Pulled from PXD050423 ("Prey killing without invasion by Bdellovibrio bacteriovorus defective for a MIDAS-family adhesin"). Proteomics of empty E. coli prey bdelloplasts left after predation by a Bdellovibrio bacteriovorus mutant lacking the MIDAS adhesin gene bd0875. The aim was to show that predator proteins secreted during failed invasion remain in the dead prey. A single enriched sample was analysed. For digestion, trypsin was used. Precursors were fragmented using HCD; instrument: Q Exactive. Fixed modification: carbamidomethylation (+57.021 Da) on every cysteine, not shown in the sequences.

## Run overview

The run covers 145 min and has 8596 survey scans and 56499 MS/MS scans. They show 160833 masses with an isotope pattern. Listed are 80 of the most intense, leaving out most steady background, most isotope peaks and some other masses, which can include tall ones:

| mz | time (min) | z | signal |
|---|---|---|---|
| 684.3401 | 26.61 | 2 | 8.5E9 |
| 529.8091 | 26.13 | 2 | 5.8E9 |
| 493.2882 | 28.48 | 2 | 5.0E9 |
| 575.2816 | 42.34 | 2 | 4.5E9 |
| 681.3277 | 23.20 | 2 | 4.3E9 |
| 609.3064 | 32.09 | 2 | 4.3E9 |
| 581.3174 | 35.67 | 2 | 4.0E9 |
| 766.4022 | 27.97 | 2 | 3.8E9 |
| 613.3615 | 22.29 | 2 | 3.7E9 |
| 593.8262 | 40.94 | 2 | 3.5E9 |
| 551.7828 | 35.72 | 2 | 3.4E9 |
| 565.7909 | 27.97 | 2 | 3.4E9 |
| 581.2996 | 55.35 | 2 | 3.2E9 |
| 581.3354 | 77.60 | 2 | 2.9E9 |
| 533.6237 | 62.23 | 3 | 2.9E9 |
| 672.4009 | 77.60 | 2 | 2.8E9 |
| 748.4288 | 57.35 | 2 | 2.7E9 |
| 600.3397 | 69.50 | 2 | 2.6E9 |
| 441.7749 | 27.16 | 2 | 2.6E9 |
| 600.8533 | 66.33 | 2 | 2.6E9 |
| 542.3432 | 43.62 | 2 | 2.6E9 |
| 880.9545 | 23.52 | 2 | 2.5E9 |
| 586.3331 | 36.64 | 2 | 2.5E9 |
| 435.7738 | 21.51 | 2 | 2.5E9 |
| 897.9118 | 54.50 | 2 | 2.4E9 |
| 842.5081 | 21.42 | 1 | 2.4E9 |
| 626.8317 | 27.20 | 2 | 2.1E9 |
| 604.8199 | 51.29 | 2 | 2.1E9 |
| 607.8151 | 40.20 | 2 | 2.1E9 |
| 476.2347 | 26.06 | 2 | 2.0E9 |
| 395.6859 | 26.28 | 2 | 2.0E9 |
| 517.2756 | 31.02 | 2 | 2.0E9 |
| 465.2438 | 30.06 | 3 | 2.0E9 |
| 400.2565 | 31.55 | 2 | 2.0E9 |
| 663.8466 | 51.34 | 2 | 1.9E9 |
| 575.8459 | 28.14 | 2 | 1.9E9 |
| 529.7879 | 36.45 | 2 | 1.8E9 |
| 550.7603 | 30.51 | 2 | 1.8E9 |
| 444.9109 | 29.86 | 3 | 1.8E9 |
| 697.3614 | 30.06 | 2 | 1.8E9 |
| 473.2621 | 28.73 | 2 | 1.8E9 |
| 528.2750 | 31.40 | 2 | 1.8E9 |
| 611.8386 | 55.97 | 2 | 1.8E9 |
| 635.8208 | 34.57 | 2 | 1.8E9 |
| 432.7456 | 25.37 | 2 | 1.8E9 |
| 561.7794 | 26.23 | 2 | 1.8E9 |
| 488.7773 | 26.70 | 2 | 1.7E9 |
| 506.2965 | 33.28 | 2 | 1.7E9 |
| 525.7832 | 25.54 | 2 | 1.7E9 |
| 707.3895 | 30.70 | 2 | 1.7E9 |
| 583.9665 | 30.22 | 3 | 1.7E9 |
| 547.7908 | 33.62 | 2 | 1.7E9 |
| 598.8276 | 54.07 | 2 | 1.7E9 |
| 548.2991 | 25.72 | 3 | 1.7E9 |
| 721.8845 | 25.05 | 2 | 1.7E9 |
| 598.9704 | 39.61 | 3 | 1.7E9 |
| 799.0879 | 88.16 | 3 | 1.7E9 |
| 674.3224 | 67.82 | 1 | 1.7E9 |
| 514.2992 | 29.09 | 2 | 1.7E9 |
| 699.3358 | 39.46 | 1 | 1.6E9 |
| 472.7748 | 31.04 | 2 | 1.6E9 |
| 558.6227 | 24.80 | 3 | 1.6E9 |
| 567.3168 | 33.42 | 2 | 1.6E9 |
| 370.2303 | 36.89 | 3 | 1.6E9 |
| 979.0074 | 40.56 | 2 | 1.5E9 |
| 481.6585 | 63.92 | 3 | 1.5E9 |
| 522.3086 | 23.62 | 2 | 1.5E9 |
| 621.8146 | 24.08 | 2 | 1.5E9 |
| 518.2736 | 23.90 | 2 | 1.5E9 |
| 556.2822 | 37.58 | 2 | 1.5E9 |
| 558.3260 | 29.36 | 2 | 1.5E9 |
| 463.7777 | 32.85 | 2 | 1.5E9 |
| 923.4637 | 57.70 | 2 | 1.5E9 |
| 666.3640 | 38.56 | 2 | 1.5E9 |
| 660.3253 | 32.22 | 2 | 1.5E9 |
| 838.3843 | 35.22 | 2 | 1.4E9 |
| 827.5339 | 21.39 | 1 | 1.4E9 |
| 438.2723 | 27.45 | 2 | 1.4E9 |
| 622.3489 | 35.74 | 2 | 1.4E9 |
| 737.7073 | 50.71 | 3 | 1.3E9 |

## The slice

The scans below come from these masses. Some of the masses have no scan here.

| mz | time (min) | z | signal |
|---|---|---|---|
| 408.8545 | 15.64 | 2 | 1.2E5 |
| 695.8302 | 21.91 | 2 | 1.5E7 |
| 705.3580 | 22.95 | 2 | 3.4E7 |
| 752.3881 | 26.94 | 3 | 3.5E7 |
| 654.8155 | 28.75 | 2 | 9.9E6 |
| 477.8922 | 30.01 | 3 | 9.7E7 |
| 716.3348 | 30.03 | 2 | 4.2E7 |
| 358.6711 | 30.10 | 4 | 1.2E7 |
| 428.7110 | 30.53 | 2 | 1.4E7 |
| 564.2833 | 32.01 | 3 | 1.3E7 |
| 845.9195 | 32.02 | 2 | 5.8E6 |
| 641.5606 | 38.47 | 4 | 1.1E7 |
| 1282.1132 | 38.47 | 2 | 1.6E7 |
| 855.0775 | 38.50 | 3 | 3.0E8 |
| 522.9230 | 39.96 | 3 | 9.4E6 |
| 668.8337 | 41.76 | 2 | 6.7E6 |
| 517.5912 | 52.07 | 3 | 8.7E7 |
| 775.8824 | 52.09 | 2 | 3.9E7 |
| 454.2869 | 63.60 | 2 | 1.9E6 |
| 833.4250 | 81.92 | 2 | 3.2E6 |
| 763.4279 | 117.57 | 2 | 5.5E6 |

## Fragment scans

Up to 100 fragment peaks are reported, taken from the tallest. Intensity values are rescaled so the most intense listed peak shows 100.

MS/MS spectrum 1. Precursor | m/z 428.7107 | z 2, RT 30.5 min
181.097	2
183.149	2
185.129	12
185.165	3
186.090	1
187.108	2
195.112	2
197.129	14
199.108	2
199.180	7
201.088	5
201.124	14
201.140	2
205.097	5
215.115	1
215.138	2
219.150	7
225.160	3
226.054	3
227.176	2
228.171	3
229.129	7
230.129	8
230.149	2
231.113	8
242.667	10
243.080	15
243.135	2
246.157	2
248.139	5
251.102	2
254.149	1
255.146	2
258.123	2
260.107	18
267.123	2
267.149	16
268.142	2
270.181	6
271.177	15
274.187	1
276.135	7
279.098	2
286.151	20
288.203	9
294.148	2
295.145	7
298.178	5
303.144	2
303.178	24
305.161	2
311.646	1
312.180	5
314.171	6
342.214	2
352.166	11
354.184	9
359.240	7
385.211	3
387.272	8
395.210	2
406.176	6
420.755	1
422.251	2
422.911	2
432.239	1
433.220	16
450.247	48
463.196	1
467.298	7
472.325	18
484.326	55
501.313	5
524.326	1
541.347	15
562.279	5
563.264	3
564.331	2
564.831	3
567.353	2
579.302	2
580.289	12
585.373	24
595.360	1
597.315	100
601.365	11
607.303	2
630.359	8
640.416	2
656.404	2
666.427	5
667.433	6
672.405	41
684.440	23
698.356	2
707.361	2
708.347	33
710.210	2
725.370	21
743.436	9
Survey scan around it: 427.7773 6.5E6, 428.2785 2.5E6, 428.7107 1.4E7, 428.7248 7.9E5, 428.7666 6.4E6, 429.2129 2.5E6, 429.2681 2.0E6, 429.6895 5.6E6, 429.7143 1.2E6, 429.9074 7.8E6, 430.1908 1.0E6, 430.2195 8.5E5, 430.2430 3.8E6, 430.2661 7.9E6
Best candidate: MQFFGAR
Chance of being right: 0.99
Other candidates: nothing close
What each peak is: 246.157 y2 | 303.178 y3 | 450.247 y4 | 597.315 y5 | 725.370 y6 | 260.107 b2 | 229.129 y2-NH3 | 286.151 y3-NH3 | 432.239 y4-H2O | 433.220 y4-NH3 | 580.289 y5-NH3 | 708.347 y6-NH3 | 243.080 b2-NH3 | 276.135 FGA internal | 352.166 FFG internal

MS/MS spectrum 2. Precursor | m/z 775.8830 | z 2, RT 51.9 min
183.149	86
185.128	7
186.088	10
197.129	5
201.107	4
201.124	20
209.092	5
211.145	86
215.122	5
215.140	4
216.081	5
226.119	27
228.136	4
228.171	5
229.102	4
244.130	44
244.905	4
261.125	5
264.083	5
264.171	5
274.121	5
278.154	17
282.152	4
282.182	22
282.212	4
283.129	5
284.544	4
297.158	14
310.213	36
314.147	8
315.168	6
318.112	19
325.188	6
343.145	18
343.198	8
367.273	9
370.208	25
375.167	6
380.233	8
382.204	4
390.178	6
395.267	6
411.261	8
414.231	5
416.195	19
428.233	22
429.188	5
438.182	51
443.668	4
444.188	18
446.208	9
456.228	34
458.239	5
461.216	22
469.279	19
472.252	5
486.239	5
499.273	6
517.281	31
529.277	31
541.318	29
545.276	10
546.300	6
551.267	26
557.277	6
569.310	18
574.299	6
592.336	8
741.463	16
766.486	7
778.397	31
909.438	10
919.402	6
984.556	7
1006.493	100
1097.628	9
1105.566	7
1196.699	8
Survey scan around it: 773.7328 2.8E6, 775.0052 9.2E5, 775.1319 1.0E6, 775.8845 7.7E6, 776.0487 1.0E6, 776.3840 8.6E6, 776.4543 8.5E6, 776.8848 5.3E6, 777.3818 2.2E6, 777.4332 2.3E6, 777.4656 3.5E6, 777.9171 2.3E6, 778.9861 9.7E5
Best candidate: KDAMVPMGGLLCMK
Chance of being right: 0.99
Other candidates: nothing close
What each peak is: 278.154 y2 | 438.182 y3 | 551.267 y4 | 778.397 y7 | 909.438 y8 | 1006.493 y9 | 1105.566 y10 | 244.130 b2 | 315.168 b3 | 446.208 b4 | 545.276 b5 | 261.125 y2-NH3 | 226.119 b2-H2O | 297.158 b3-H2O | 517.281 a5 | 228.136 GGL internal | 318.112 DAM internal | 343.145 PMGG internal | 456.228 PMGGL internal | 569.310 PMGGLL internal

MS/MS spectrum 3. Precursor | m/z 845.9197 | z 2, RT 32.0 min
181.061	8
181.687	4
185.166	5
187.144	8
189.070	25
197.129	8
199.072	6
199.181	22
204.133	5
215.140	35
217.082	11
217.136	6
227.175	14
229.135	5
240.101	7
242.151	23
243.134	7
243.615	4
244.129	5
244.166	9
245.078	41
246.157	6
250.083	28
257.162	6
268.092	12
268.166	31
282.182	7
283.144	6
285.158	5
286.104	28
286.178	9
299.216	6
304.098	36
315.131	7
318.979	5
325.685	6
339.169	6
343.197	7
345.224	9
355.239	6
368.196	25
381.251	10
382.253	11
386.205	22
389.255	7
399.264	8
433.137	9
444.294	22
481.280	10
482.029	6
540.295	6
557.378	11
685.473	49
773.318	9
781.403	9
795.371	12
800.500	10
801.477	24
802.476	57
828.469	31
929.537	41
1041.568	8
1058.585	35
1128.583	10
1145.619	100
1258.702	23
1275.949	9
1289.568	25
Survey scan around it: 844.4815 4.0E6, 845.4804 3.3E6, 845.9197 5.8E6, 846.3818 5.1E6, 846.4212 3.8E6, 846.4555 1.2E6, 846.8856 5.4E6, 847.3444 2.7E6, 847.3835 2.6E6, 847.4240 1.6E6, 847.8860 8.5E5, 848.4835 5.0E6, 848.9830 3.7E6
Best candidate: GMDELSEEDKLVVAR
Chance of being right: 0.99
Other candidates: nothing close
What each peak is: 246.157 y2 | 345.224 y3 | 444.294 y4 | 557.378 y5 | 685.473 y6 | 800.500 y7 | 929.537 y8 | 1058.585 y9 | 1145.619 y10 | 1258.702 y11 | 189.070 b2 | 304.098 b3 | 433.137 b4 | 1041.568 y9-NH3 | 1128.583 y10-NH3

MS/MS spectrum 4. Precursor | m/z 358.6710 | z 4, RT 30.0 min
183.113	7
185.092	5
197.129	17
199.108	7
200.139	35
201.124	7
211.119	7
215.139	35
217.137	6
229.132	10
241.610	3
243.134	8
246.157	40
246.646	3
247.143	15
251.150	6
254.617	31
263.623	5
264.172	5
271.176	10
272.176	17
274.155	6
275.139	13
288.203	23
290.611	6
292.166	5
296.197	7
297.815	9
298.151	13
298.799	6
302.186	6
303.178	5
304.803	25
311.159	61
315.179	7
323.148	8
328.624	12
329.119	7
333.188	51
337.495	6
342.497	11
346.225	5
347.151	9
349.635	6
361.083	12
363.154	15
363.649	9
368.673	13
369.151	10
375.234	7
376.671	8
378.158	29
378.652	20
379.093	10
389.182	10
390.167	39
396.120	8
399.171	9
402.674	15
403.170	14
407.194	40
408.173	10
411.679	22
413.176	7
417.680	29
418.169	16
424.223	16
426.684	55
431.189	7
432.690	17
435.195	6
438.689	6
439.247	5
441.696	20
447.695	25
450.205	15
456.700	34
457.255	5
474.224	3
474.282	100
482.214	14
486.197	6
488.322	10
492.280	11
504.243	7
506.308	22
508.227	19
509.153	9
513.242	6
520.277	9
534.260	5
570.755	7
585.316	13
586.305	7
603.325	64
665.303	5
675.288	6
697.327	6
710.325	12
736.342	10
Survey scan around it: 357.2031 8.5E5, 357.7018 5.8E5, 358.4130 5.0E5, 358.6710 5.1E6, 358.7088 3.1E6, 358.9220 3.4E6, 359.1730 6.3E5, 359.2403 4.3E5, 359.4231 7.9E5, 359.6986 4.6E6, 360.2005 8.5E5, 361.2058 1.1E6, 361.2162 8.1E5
Best candidate: KYDIPVVMDSAR plus a calcium ion in place of two protons (+37.947 Da), site not determined
Chance of being right: 0.90
Other candidates: nothing close
What each peak is: 246.157 y2 | 333.188 y3 | 408.173 y7^2+ | 456.700 y8^2+ | 513.242 y9^2+ | 570.755 y10^2+ | 292.166 b2 | 407.194 b3 | 520.277 b4 | 229.132 y2-NH3 | 315.179 y3-H2O | 349.635 y6-H2O^2+ | 399.171 y7-H2O^2+ | 447.695 y8-H2O^2+ | 274.155 b2-H2O | 275.139 b2-NH3 | 389.182 b3-H2O | 390.167 b3-NH3 | 264.172 a2 | 492.280 a4 | 296.197 PVV internal

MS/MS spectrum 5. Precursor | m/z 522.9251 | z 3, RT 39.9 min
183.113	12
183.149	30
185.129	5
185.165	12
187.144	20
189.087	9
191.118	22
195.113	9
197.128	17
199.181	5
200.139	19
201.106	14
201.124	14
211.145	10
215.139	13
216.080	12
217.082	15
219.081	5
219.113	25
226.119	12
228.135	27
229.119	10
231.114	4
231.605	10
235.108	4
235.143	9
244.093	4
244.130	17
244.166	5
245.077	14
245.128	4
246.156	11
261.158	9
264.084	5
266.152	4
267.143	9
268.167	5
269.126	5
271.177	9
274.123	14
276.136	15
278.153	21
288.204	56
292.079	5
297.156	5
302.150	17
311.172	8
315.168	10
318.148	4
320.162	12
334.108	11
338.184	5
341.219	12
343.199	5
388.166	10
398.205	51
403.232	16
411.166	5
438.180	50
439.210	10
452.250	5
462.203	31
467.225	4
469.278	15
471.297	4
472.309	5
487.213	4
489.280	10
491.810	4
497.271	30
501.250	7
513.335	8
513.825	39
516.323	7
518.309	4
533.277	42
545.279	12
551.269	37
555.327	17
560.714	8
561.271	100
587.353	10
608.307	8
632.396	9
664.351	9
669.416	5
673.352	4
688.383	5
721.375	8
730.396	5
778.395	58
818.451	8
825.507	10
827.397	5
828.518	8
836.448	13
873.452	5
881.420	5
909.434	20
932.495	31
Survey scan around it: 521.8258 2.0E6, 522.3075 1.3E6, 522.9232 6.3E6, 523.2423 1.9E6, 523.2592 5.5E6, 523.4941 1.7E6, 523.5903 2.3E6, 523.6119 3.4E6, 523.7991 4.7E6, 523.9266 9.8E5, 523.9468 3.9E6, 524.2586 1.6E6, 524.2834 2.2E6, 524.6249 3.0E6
Against scan 2, the neutral mass is about 16.00 Da heavier. Shared peaks include that scan's b2, b3, y2, y3, y4, y7 and y8. Shifted by that mass: scan 2's b4 to 462.203, b5 to 561.271.
Best candidate: KDAM[Oxidation]VPMGGLLCMK
Chance of being right: 0.99
Other candidates: nothing close
What each peak is: 278.153 y2 | 438.180 y3 | 551.269 y4 | 276.136 y4^2+ | 664.351 y5 | 721.375 y6 | 778.395 y7 | 909.434 y8 | 244.130 b2 | 315.168 b3 | 462.203 b4 | 231.605 b4^2+ | 561.271 b5 | 226.119 b2-H2O | 297.156 b3-H2O | 398.205 b4-CH4SO | 497.271 b5-CH4SO | 533.277 a5 | 228.135 GGL internal | 318.148 AM[Oxidation]V internal | 334.108 DAM[Oxidation] internal | 341.219 GGLL internal

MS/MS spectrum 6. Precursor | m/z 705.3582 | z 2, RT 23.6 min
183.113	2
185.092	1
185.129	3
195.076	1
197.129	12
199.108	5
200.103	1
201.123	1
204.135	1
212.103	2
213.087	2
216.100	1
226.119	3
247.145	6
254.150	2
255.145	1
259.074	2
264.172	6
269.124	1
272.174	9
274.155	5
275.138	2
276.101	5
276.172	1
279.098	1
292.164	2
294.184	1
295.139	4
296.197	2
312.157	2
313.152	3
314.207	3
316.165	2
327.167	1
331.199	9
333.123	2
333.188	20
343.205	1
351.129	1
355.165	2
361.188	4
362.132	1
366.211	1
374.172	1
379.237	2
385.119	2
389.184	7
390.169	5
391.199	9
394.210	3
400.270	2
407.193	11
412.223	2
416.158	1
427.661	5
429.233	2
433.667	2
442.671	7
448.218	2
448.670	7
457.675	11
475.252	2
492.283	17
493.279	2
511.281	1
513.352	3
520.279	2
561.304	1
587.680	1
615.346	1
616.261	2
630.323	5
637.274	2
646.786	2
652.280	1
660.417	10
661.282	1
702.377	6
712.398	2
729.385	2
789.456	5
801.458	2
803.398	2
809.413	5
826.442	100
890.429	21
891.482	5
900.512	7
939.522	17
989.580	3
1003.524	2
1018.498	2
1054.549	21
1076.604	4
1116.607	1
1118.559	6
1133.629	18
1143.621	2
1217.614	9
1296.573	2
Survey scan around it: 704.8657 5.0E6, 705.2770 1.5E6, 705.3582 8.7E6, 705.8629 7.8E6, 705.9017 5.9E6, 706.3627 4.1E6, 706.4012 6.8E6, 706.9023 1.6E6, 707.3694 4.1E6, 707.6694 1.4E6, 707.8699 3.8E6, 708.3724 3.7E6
Relative to scan 4, this peptide measures about 21.95 Da lighter. The peaks in common include that scan's b2, b3, b4 and y3.
Best candidate: KYDIPVVM[Oxidation]DSAR
Chance of being right: 0.90
Other candidates: nothing close
What each peak is: 333.188 y3 | 448.218 y4 | 890.429 y8 | 1003.524 y9 | 1118.559 y10 | 292.164 b2 | 407.193 b3 | 520.279 b4 | 316.165 y3-NH3 | 630.323 y6-CH4SO | 729.385 y7-CH4SO | 826.442 y8-CH4SO | 939.522 y9-CH4SO | 1054.549 y10-CH4SO | 1217.614 y11-CH4SO | 274.155 b2-H2O | 275.138 b2-NH3 | 389.184 b3-H2O | 390.169 b3-NH3 | 264.172 a2 | 492.283 a4
Probable co-eluting peptide: VPAGSVVVSGNLPSK, charge 2, m/z 705.90; its peaks: 197.129 b2 | 331.199 y3 | 412.223 b5 | 615.346 y6 | 702.377 y7 | 900.512 y9

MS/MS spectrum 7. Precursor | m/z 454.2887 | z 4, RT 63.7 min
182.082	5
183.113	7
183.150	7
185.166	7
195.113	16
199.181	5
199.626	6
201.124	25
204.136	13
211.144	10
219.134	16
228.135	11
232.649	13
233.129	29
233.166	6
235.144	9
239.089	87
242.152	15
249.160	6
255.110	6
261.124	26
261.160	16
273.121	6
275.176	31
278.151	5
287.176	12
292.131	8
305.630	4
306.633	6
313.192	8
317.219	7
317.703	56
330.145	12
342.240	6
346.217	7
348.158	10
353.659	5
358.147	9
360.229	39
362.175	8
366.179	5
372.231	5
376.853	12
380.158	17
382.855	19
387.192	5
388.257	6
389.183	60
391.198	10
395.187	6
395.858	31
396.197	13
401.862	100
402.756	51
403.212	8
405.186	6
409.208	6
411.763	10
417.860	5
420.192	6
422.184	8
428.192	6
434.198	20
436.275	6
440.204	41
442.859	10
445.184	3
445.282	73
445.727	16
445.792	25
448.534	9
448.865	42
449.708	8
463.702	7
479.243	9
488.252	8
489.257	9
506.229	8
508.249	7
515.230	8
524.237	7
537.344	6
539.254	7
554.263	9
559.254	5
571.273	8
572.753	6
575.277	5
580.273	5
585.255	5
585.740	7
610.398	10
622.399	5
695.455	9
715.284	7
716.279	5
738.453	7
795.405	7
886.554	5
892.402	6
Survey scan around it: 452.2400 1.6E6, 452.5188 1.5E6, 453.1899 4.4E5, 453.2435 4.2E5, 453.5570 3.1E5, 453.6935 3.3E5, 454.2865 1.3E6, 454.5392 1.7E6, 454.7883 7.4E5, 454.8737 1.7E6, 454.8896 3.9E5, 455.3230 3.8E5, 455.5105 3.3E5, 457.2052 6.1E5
Best candidate: not identified

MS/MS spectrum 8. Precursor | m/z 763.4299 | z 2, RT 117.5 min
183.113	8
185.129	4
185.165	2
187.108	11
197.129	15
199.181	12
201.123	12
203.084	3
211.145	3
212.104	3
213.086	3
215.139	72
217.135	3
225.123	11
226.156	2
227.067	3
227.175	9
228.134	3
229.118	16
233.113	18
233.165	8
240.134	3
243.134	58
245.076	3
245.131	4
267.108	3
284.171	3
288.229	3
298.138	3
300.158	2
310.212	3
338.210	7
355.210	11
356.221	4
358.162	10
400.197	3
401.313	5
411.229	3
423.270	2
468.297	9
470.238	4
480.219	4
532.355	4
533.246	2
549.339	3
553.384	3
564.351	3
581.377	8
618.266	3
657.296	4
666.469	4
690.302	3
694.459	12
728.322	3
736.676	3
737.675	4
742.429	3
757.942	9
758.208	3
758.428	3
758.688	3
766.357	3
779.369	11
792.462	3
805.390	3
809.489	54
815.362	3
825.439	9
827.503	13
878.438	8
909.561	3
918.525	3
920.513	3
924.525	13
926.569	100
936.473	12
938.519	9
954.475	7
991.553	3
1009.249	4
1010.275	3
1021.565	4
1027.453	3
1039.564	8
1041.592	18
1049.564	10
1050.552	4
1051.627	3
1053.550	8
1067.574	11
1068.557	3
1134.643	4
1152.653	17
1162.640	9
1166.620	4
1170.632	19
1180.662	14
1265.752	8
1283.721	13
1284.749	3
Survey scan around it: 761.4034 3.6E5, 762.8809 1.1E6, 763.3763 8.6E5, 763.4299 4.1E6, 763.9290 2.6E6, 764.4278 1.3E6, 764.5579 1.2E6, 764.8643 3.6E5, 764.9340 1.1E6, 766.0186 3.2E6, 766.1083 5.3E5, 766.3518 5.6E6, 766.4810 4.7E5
Best candidate: ELLEDPTRLLLDV
Chance of being right: 0.99
Other candidates: nothing close
What each peak is: 233.113 y2 | 926.569 y8 | 1041.592 y9 | 1170.632 y10 | 1283.721 y11 | 243.134 b2 | 356.221 b3 | 1067.574 b9 | 1180.662 b10 | 225.123 b2-H2O | 338.210 b3-H2O | 936.473 b8-H2O | 1049.564 b9-H2O | 1050.552 b9-NH3 | 1162.640 b10-H2O | 215.139 a2 | 199.181 LL-CO internal | 201.123 LD-CO internal | 213.086 DP internal | 227.067 ED-H2O internal | 227.175 LL internal | 229.118 LD internal | 245.076 ED internal | 355.210 PTR internal | 358.162 LED internal | 468.297 PTRL internal | 470.238 DPTR internal | 581.377 PTRLL internal | 694.459 PTRLLL internal

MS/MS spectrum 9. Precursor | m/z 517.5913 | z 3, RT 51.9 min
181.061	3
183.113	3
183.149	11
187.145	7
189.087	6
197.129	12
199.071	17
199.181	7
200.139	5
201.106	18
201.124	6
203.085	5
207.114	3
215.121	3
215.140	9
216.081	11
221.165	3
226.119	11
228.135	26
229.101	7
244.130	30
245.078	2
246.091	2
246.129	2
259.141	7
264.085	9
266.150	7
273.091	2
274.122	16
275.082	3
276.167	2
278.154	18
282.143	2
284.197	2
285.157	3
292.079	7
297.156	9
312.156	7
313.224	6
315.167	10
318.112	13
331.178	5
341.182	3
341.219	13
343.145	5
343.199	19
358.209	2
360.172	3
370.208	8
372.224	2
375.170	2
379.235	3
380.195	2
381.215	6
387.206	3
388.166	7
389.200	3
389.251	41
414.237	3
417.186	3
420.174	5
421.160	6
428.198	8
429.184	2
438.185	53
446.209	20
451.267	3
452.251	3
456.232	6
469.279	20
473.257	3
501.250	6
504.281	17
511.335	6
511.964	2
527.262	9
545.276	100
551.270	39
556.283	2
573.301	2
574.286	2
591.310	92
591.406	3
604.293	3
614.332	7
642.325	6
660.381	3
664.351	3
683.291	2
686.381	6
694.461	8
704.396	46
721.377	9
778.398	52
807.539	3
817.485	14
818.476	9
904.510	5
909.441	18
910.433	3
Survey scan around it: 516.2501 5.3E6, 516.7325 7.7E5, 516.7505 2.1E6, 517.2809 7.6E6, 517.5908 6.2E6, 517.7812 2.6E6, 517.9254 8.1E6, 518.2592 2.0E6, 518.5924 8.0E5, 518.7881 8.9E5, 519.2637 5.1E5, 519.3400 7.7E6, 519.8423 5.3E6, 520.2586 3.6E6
Same neutral mass as scan 2, in a different charge state and at about the same time. The peaks in common include scan 2's b3, b4, b5, y2, y3, y4, y7 and y8.
Best candidate: KDAMVPMGGLLCMK
Chance of being right: 0.98
Other candidates: nothing close
What each peak is: 278.154 y2 | 438.185 y3 | 551.270 y4 | 664.351 y5 | 721.377 y6 | 778.398 y7 | 909.441 y8 | 244.130 b2 | 315.167 b3 | 446.209 b4 | 545.276 b5 | 642.325 b6 | 420.174 y3-H2O | 421.160 y3-NH3 | 226.119 b2-H2O | 297.156 b3-H2O | 428.198 b4-H2O | 429.184 b4-NH3 | 527.262 b5-H2O | 614.332 a6 | 228.135 GGL internal | 246.091 MGG internal | 284.197 GLL internal | 318.112 DAM internal | 341.219 GGLL internal | 343.145 PMGG internal | 387.206 LLC internal | 456.232 PMGGL internal

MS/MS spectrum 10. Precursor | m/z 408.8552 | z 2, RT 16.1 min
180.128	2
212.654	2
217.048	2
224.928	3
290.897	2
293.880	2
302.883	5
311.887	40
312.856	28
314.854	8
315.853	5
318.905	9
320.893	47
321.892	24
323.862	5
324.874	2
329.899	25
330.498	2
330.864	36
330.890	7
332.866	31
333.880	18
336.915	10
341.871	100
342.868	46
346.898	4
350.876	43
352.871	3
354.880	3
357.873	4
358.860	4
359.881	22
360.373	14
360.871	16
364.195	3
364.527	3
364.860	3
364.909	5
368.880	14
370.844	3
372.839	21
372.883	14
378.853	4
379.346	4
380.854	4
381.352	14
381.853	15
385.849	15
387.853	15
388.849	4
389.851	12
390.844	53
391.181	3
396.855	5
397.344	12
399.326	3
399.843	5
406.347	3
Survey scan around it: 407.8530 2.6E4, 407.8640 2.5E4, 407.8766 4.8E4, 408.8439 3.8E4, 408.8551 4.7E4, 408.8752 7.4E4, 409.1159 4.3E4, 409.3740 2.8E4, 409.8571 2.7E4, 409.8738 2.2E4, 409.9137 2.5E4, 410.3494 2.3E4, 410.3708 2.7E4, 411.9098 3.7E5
Best candidate: not identified

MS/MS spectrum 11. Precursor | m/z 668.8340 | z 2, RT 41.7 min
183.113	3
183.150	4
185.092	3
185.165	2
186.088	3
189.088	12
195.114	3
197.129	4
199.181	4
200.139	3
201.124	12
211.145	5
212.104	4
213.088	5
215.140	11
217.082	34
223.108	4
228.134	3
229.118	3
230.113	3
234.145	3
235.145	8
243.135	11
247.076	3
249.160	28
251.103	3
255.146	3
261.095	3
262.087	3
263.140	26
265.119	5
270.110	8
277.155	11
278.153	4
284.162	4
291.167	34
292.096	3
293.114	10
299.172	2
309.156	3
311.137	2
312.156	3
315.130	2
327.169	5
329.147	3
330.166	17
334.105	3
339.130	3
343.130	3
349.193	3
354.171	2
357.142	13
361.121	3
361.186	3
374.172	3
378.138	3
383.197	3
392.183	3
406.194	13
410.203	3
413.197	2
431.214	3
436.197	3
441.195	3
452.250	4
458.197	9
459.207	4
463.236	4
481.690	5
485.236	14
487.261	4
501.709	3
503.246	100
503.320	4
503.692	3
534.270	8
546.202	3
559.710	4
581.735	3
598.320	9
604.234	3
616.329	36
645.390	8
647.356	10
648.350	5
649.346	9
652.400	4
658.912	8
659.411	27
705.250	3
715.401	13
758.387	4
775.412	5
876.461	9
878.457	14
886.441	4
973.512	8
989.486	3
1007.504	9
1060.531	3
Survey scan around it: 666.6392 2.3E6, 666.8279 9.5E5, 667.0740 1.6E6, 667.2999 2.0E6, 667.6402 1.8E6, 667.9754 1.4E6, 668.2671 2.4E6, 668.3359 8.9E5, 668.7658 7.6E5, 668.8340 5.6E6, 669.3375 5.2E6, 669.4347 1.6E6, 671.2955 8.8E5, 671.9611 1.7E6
Best candidate: TDLEYVLPDGSK
Chance of being right: 0.99
Other candidates: nothing close
What each peak is: 234.145 y2 | 291.167 y3 | 406.194 y4 | 503.246 y5 | 616.329 y6 | 715.401 y7 | 878.457 y8 | 1007.504 y9 | 217.082 b2 | 330.166 b3 | 459.207 b4 | 485.236 y5-H2O | 598.320 y6-H2O | 989.486 y9-H2O | 312.156 b3-H2O | 441.195 b4-H2O | 189.088 a2 | 431.214 a4 | 183.150 LP-CO internal | 185.092 PD-CO internal | 201.124 DL-CO internal | 211.145 LP internal | 213.088 PD internal | 215.140 LE-CO internal | 229.118 DL internal | 235.145 YV-CO internal | 243.135 LE internal | 263.140 YV internal | 265.119 EY-CO internal | 270.110 PDG internal | 293.114 EY internal | 357.142 PDGS internal | 374.172 EYV-H2O internal | 392.183 EYV internal
Probable co-eluting peptide: IYSPTQLANAMK, charge 2, m/z 668.86; its peaks: 277.155 b2 | 278.153 y2 | 349.193 y3 | 463.236 y4 | 534.270 y5 | 647.356 y6 | 775.412 y7 | 876.461 y8 | 973.512 y9

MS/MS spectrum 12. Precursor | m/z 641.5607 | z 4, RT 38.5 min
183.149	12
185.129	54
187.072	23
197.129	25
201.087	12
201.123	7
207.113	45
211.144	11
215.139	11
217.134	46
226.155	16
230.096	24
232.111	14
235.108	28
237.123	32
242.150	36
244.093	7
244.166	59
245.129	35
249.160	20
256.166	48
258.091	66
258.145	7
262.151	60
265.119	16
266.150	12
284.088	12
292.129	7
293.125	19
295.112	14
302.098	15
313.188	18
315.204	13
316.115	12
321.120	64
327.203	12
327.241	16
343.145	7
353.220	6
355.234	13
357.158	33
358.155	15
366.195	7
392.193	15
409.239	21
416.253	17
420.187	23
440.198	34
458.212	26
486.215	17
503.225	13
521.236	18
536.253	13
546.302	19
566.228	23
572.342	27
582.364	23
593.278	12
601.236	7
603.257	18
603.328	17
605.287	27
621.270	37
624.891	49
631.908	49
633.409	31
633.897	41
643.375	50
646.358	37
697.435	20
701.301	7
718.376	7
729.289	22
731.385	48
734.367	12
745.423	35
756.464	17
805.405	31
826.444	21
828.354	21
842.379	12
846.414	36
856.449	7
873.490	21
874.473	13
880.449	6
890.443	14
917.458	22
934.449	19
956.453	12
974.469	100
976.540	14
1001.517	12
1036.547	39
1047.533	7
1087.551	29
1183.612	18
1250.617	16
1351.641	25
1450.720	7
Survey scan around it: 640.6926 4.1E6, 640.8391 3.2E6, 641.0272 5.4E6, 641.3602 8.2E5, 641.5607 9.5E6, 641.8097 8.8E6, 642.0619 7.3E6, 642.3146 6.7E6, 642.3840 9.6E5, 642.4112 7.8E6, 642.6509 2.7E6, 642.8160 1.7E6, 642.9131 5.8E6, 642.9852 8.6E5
Best candidate: IAAVAEDGEPCVTYIGADGAGHYVK
Chance of being right: 0.99
Other candidates: nothing close
What each peak is: 409.239 y3 | 546.302 y4 | 603.328 y5 | 731.385 y7 | 366.195 y7^2+ | 846.414 y8 | 917.458 y9 | 974.469 y10 | 1087.551 y11 | 1250.617 y12 | 1450.720 y14 | 185.129 b2 | 256.166 b3 | 355.234 b4 | 956.453 y10-H2O | 327.241 a4 | 242.150 AAV internal | 244.093 GAD internal | 284.088 EDG-H2O internal | 302.098 EDG internal | 313.188 AAVA internal | 316.115 AED internal | 357.158 PCV internal | 621.270 PCVTY internal

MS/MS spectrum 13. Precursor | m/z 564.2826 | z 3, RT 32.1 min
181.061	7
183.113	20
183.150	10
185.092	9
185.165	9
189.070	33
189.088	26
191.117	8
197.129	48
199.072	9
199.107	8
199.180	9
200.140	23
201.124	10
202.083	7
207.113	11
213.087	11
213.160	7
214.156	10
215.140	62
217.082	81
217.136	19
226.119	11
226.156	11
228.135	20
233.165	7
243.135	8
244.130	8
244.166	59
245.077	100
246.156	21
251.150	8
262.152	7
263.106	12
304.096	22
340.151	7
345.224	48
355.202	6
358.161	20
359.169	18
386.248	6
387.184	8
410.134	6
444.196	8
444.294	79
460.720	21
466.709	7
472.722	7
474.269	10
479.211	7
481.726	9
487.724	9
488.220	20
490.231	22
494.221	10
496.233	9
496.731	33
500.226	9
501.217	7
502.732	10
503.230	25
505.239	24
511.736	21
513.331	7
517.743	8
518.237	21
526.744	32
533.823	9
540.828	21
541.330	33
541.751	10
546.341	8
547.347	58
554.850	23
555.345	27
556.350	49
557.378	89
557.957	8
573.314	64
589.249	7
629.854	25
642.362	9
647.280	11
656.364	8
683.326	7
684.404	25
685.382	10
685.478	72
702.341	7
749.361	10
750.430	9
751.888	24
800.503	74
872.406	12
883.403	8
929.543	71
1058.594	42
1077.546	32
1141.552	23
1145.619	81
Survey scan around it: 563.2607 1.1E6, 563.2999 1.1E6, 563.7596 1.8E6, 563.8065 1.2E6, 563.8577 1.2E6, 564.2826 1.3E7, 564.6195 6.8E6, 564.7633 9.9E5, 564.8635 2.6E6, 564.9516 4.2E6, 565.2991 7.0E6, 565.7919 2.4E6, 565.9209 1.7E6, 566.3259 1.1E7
Same neutral mass as scan 3, at another charge and at about the same time. Shared peaks include scan 3's y3, y4, y5, y6, y7, y8, y9 and y10.
Best candidate: GMDELSEEDKLVVAR
Chance of being right: 0.99
Other candidates: nothing close
What each peak is: 246.156 y2 | 345.224 y3 | 444.294 y4 | 557.378 y5 | 685.478 y6 | 800.503 y7 | 929.543 y8 | 1058.594 y9 | 1145.619 y10 | 573.314 y10^2+ | 629.854 y11^2+ | 751.888 y13^2+ | 189.070 b2 | 304.096 b3 | 340.151 DEL-H2O internal | 358.161 DEL internal

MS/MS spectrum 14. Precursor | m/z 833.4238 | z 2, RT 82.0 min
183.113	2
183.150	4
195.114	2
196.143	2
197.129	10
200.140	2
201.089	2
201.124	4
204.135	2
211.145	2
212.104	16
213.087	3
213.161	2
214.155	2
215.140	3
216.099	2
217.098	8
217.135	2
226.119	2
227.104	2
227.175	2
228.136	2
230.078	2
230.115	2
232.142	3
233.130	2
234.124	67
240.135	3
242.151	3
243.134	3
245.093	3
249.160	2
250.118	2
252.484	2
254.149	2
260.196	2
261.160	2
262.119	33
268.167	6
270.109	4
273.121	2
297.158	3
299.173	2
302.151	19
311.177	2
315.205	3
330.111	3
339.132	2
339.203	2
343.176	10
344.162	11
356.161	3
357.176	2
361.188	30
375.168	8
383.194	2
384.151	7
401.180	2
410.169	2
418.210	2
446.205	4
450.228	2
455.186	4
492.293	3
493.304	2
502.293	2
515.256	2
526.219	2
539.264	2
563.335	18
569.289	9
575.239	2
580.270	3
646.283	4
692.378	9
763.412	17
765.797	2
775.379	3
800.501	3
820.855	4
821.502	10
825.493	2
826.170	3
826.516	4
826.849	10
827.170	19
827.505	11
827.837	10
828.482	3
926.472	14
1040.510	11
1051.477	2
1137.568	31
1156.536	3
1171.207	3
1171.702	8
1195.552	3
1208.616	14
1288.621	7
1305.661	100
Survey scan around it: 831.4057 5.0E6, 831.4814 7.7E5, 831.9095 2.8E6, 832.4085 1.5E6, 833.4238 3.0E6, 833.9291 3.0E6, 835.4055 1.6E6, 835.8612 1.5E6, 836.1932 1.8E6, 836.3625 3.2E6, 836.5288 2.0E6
Best candidate: NFVPAPNYAEAFLGR
Chance of being right: 0.99
Other candidates: nothing close
What each peak is: 232.142 y2 | 492.293 y4 | 563.335 y5 | 692.378 y6 | 763.412 y7 | 926.472 y8 | 1040.510 y9 | 1137.568 y10 | 569.289 y10^2+ | 1208.616 y11 | 1305.661 y12 | 262.119 b2 | 361.188 b3 | 1288.621 y12-NH3 | 245.093 b2-NH3 | 343.176 b3-H2O | 344.162 b3-NH3 | 1156.536 b11-H2O | 234.124 a2 | 197.129 VP internal | 201.089 AE internal | 212.104 PN internal | 261.160 FL internal | 268.167 VPA internal | 375.168 PNY internal | 446.205 APNY internal | 646.283 PNYAEA internal

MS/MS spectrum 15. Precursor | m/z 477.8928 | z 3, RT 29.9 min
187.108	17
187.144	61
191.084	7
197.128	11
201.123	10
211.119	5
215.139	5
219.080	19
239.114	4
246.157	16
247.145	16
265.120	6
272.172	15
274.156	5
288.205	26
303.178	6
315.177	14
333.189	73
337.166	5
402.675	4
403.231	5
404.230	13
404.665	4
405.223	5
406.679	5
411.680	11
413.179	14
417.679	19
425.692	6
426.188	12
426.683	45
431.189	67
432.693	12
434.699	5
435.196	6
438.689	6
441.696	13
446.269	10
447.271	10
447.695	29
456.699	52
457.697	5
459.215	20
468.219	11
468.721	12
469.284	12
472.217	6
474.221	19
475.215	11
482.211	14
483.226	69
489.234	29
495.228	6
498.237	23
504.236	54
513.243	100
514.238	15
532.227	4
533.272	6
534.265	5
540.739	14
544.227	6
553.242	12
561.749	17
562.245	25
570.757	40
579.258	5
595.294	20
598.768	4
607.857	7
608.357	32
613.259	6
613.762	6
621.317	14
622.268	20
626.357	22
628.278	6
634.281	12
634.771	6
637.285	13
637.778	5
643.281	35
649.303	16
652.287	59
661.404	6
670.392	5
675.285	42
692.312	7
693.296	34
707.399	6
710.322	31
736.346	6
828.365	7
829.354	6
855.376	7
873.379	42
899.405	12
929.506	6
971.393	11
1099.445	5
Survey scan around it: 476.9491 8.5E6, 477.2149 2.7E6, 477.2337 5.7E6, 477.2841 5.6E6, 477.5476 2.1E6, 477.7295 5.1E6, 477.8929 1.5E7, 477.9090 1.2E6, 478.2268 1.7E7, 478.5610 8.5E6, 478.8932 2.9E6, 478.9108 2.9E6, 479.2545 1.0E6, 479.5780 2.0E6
Same neutral mass as scan 4, at another charge and at about the same time. Recurring here: that scan's y2, y3, y8^2+, y9^2+ and y10^2+.
Best candidate: KYDIPVVMDSAR with a calcium ion in place of two protons (+37.947 Da) (unlocalised)
Chance of being right: 0.90
Other candidates: nothing close
What each peak is: 246.157 y2 | 333.189 y3 | 456.699 y8^2+ | 513.243 y9^2+ | 570.757 y10^2+ | 652.287 y11^2+ | 435.196 y11^3+ | 315.177 y3-H2O | 447.695 y8-H2O^2+ | 504.236 y9-H2O^2+ | 561.749 y10-H2O^2+ | 562.245 y10-NH3^2+ | 643.281 y11-H2O^2+ | 274.156 b2-H2O | 472.217 precursor-NH3^3+ | 489.234 YDIP internal

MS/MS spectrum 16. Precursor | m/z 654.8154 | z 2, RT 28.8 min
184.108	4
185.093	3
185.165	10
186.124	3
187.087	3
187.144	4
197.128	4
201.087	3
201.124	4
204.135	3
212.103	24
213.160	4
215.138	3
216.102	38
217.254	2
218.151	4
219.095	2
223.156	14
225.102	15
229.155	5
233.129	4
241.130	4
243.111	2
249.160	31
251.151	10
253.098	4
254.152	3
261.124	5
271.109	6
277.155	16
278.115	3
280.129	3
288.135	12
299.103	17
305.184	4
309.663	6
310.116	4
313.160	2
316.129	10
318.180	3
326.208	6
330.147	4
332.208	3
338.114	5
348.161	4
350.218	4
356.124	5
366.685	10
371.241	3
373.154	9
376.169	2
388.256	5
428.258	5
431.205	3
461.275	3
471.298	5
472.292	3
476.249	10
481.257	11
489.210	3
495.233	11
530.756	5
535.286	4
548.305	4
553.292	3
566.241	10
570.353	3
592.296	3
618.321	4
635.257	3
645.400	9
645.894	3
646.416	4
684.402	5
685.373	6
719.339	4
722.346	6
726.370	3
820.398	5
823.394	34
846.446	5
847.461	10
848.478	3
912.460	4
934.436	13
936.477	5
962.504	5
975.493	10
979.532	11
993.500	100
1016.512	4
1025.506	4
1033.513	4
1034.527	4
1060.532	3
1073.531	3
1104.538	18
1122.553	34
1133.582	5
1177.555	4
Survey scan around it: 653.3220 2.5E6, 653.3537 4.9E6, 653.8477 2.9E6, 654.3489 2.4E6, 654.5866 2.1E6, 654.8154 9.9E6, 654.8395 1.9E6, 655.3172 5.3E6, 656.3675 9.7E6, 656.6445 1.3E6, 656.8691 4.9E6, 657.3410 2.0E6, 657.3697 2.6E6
Best candidate: WEGITRPYSAE
Chance of being right: 0.99
Other candidates: nothing close
What each peak is: 219.095 y2 | 566.241 y5 | 722.346 y6 | 823.394 y7 | 936.477 y8 | 993.500 y9 | 1122.553 y10 | 316.129 b2 | 373.154 b3 | 201.087 y2-H2O | 975.493 y9-H2O | 1104.538 y10-H2O | 288.135 a2 | 371.241 ITR internal | 428.258 GITR internal

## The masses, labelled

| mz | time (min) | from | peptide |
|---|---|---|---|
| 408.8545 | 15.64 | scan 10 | unlabelled |
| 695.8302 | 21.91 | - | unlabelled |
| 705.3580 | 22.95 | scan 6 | KYDIPVVM[Oxidation]DSAR |
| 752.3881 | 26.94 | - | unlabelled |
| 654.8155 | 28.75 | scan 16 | WEGITRPYSAE |
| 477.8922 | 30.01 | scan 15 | KYDIPVVMDSAR plus a calcium ion in place of two protons (+37.947 Da), site not determined |
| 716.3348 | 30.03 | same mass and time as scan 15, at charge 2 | KYDIPVVMDSAR plus a calcium ion in place of two protons (+37.947 Da), site not determined |
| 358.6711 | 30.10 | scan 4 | KYDIPVVMDSAR with a calcium ion in place of two protons (+37.947 Da); the site is not settled |
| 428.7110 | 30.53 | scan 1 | MQFFGAR |
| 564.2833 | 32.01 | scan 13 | GMDELSEEDKLVVAR |
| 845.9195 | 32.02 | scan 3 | GMDELSEEDKLVVAR |
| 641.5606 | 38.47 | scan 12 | IAAVAEDGEPCVTYIGADGAGHYVK |
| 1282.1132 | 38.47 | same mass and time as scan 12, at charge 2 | IAAVAEDGEPCVTYIGADGAGHYVK |
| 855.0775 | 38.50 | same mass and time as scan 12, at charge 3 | IAAVAEDGEPCVTYIGADGAGHYVK |
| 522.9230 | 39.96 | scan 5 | KDAM[Oxidation]VPMGGLLCMK |
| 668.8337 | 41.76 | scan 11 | TDLEYVLPDGSK |
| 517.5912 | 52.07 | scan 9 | KDAMVPMGGLLCMK |
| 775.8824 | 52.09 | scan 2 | KDAMVPMGGLLCMK |
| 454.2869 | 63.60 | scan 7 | unlabelled |
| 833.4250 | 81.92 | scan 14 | NFVPAPNYAEAFLGR |
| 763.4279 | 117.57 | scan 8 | ELLEDPTRLLLDV |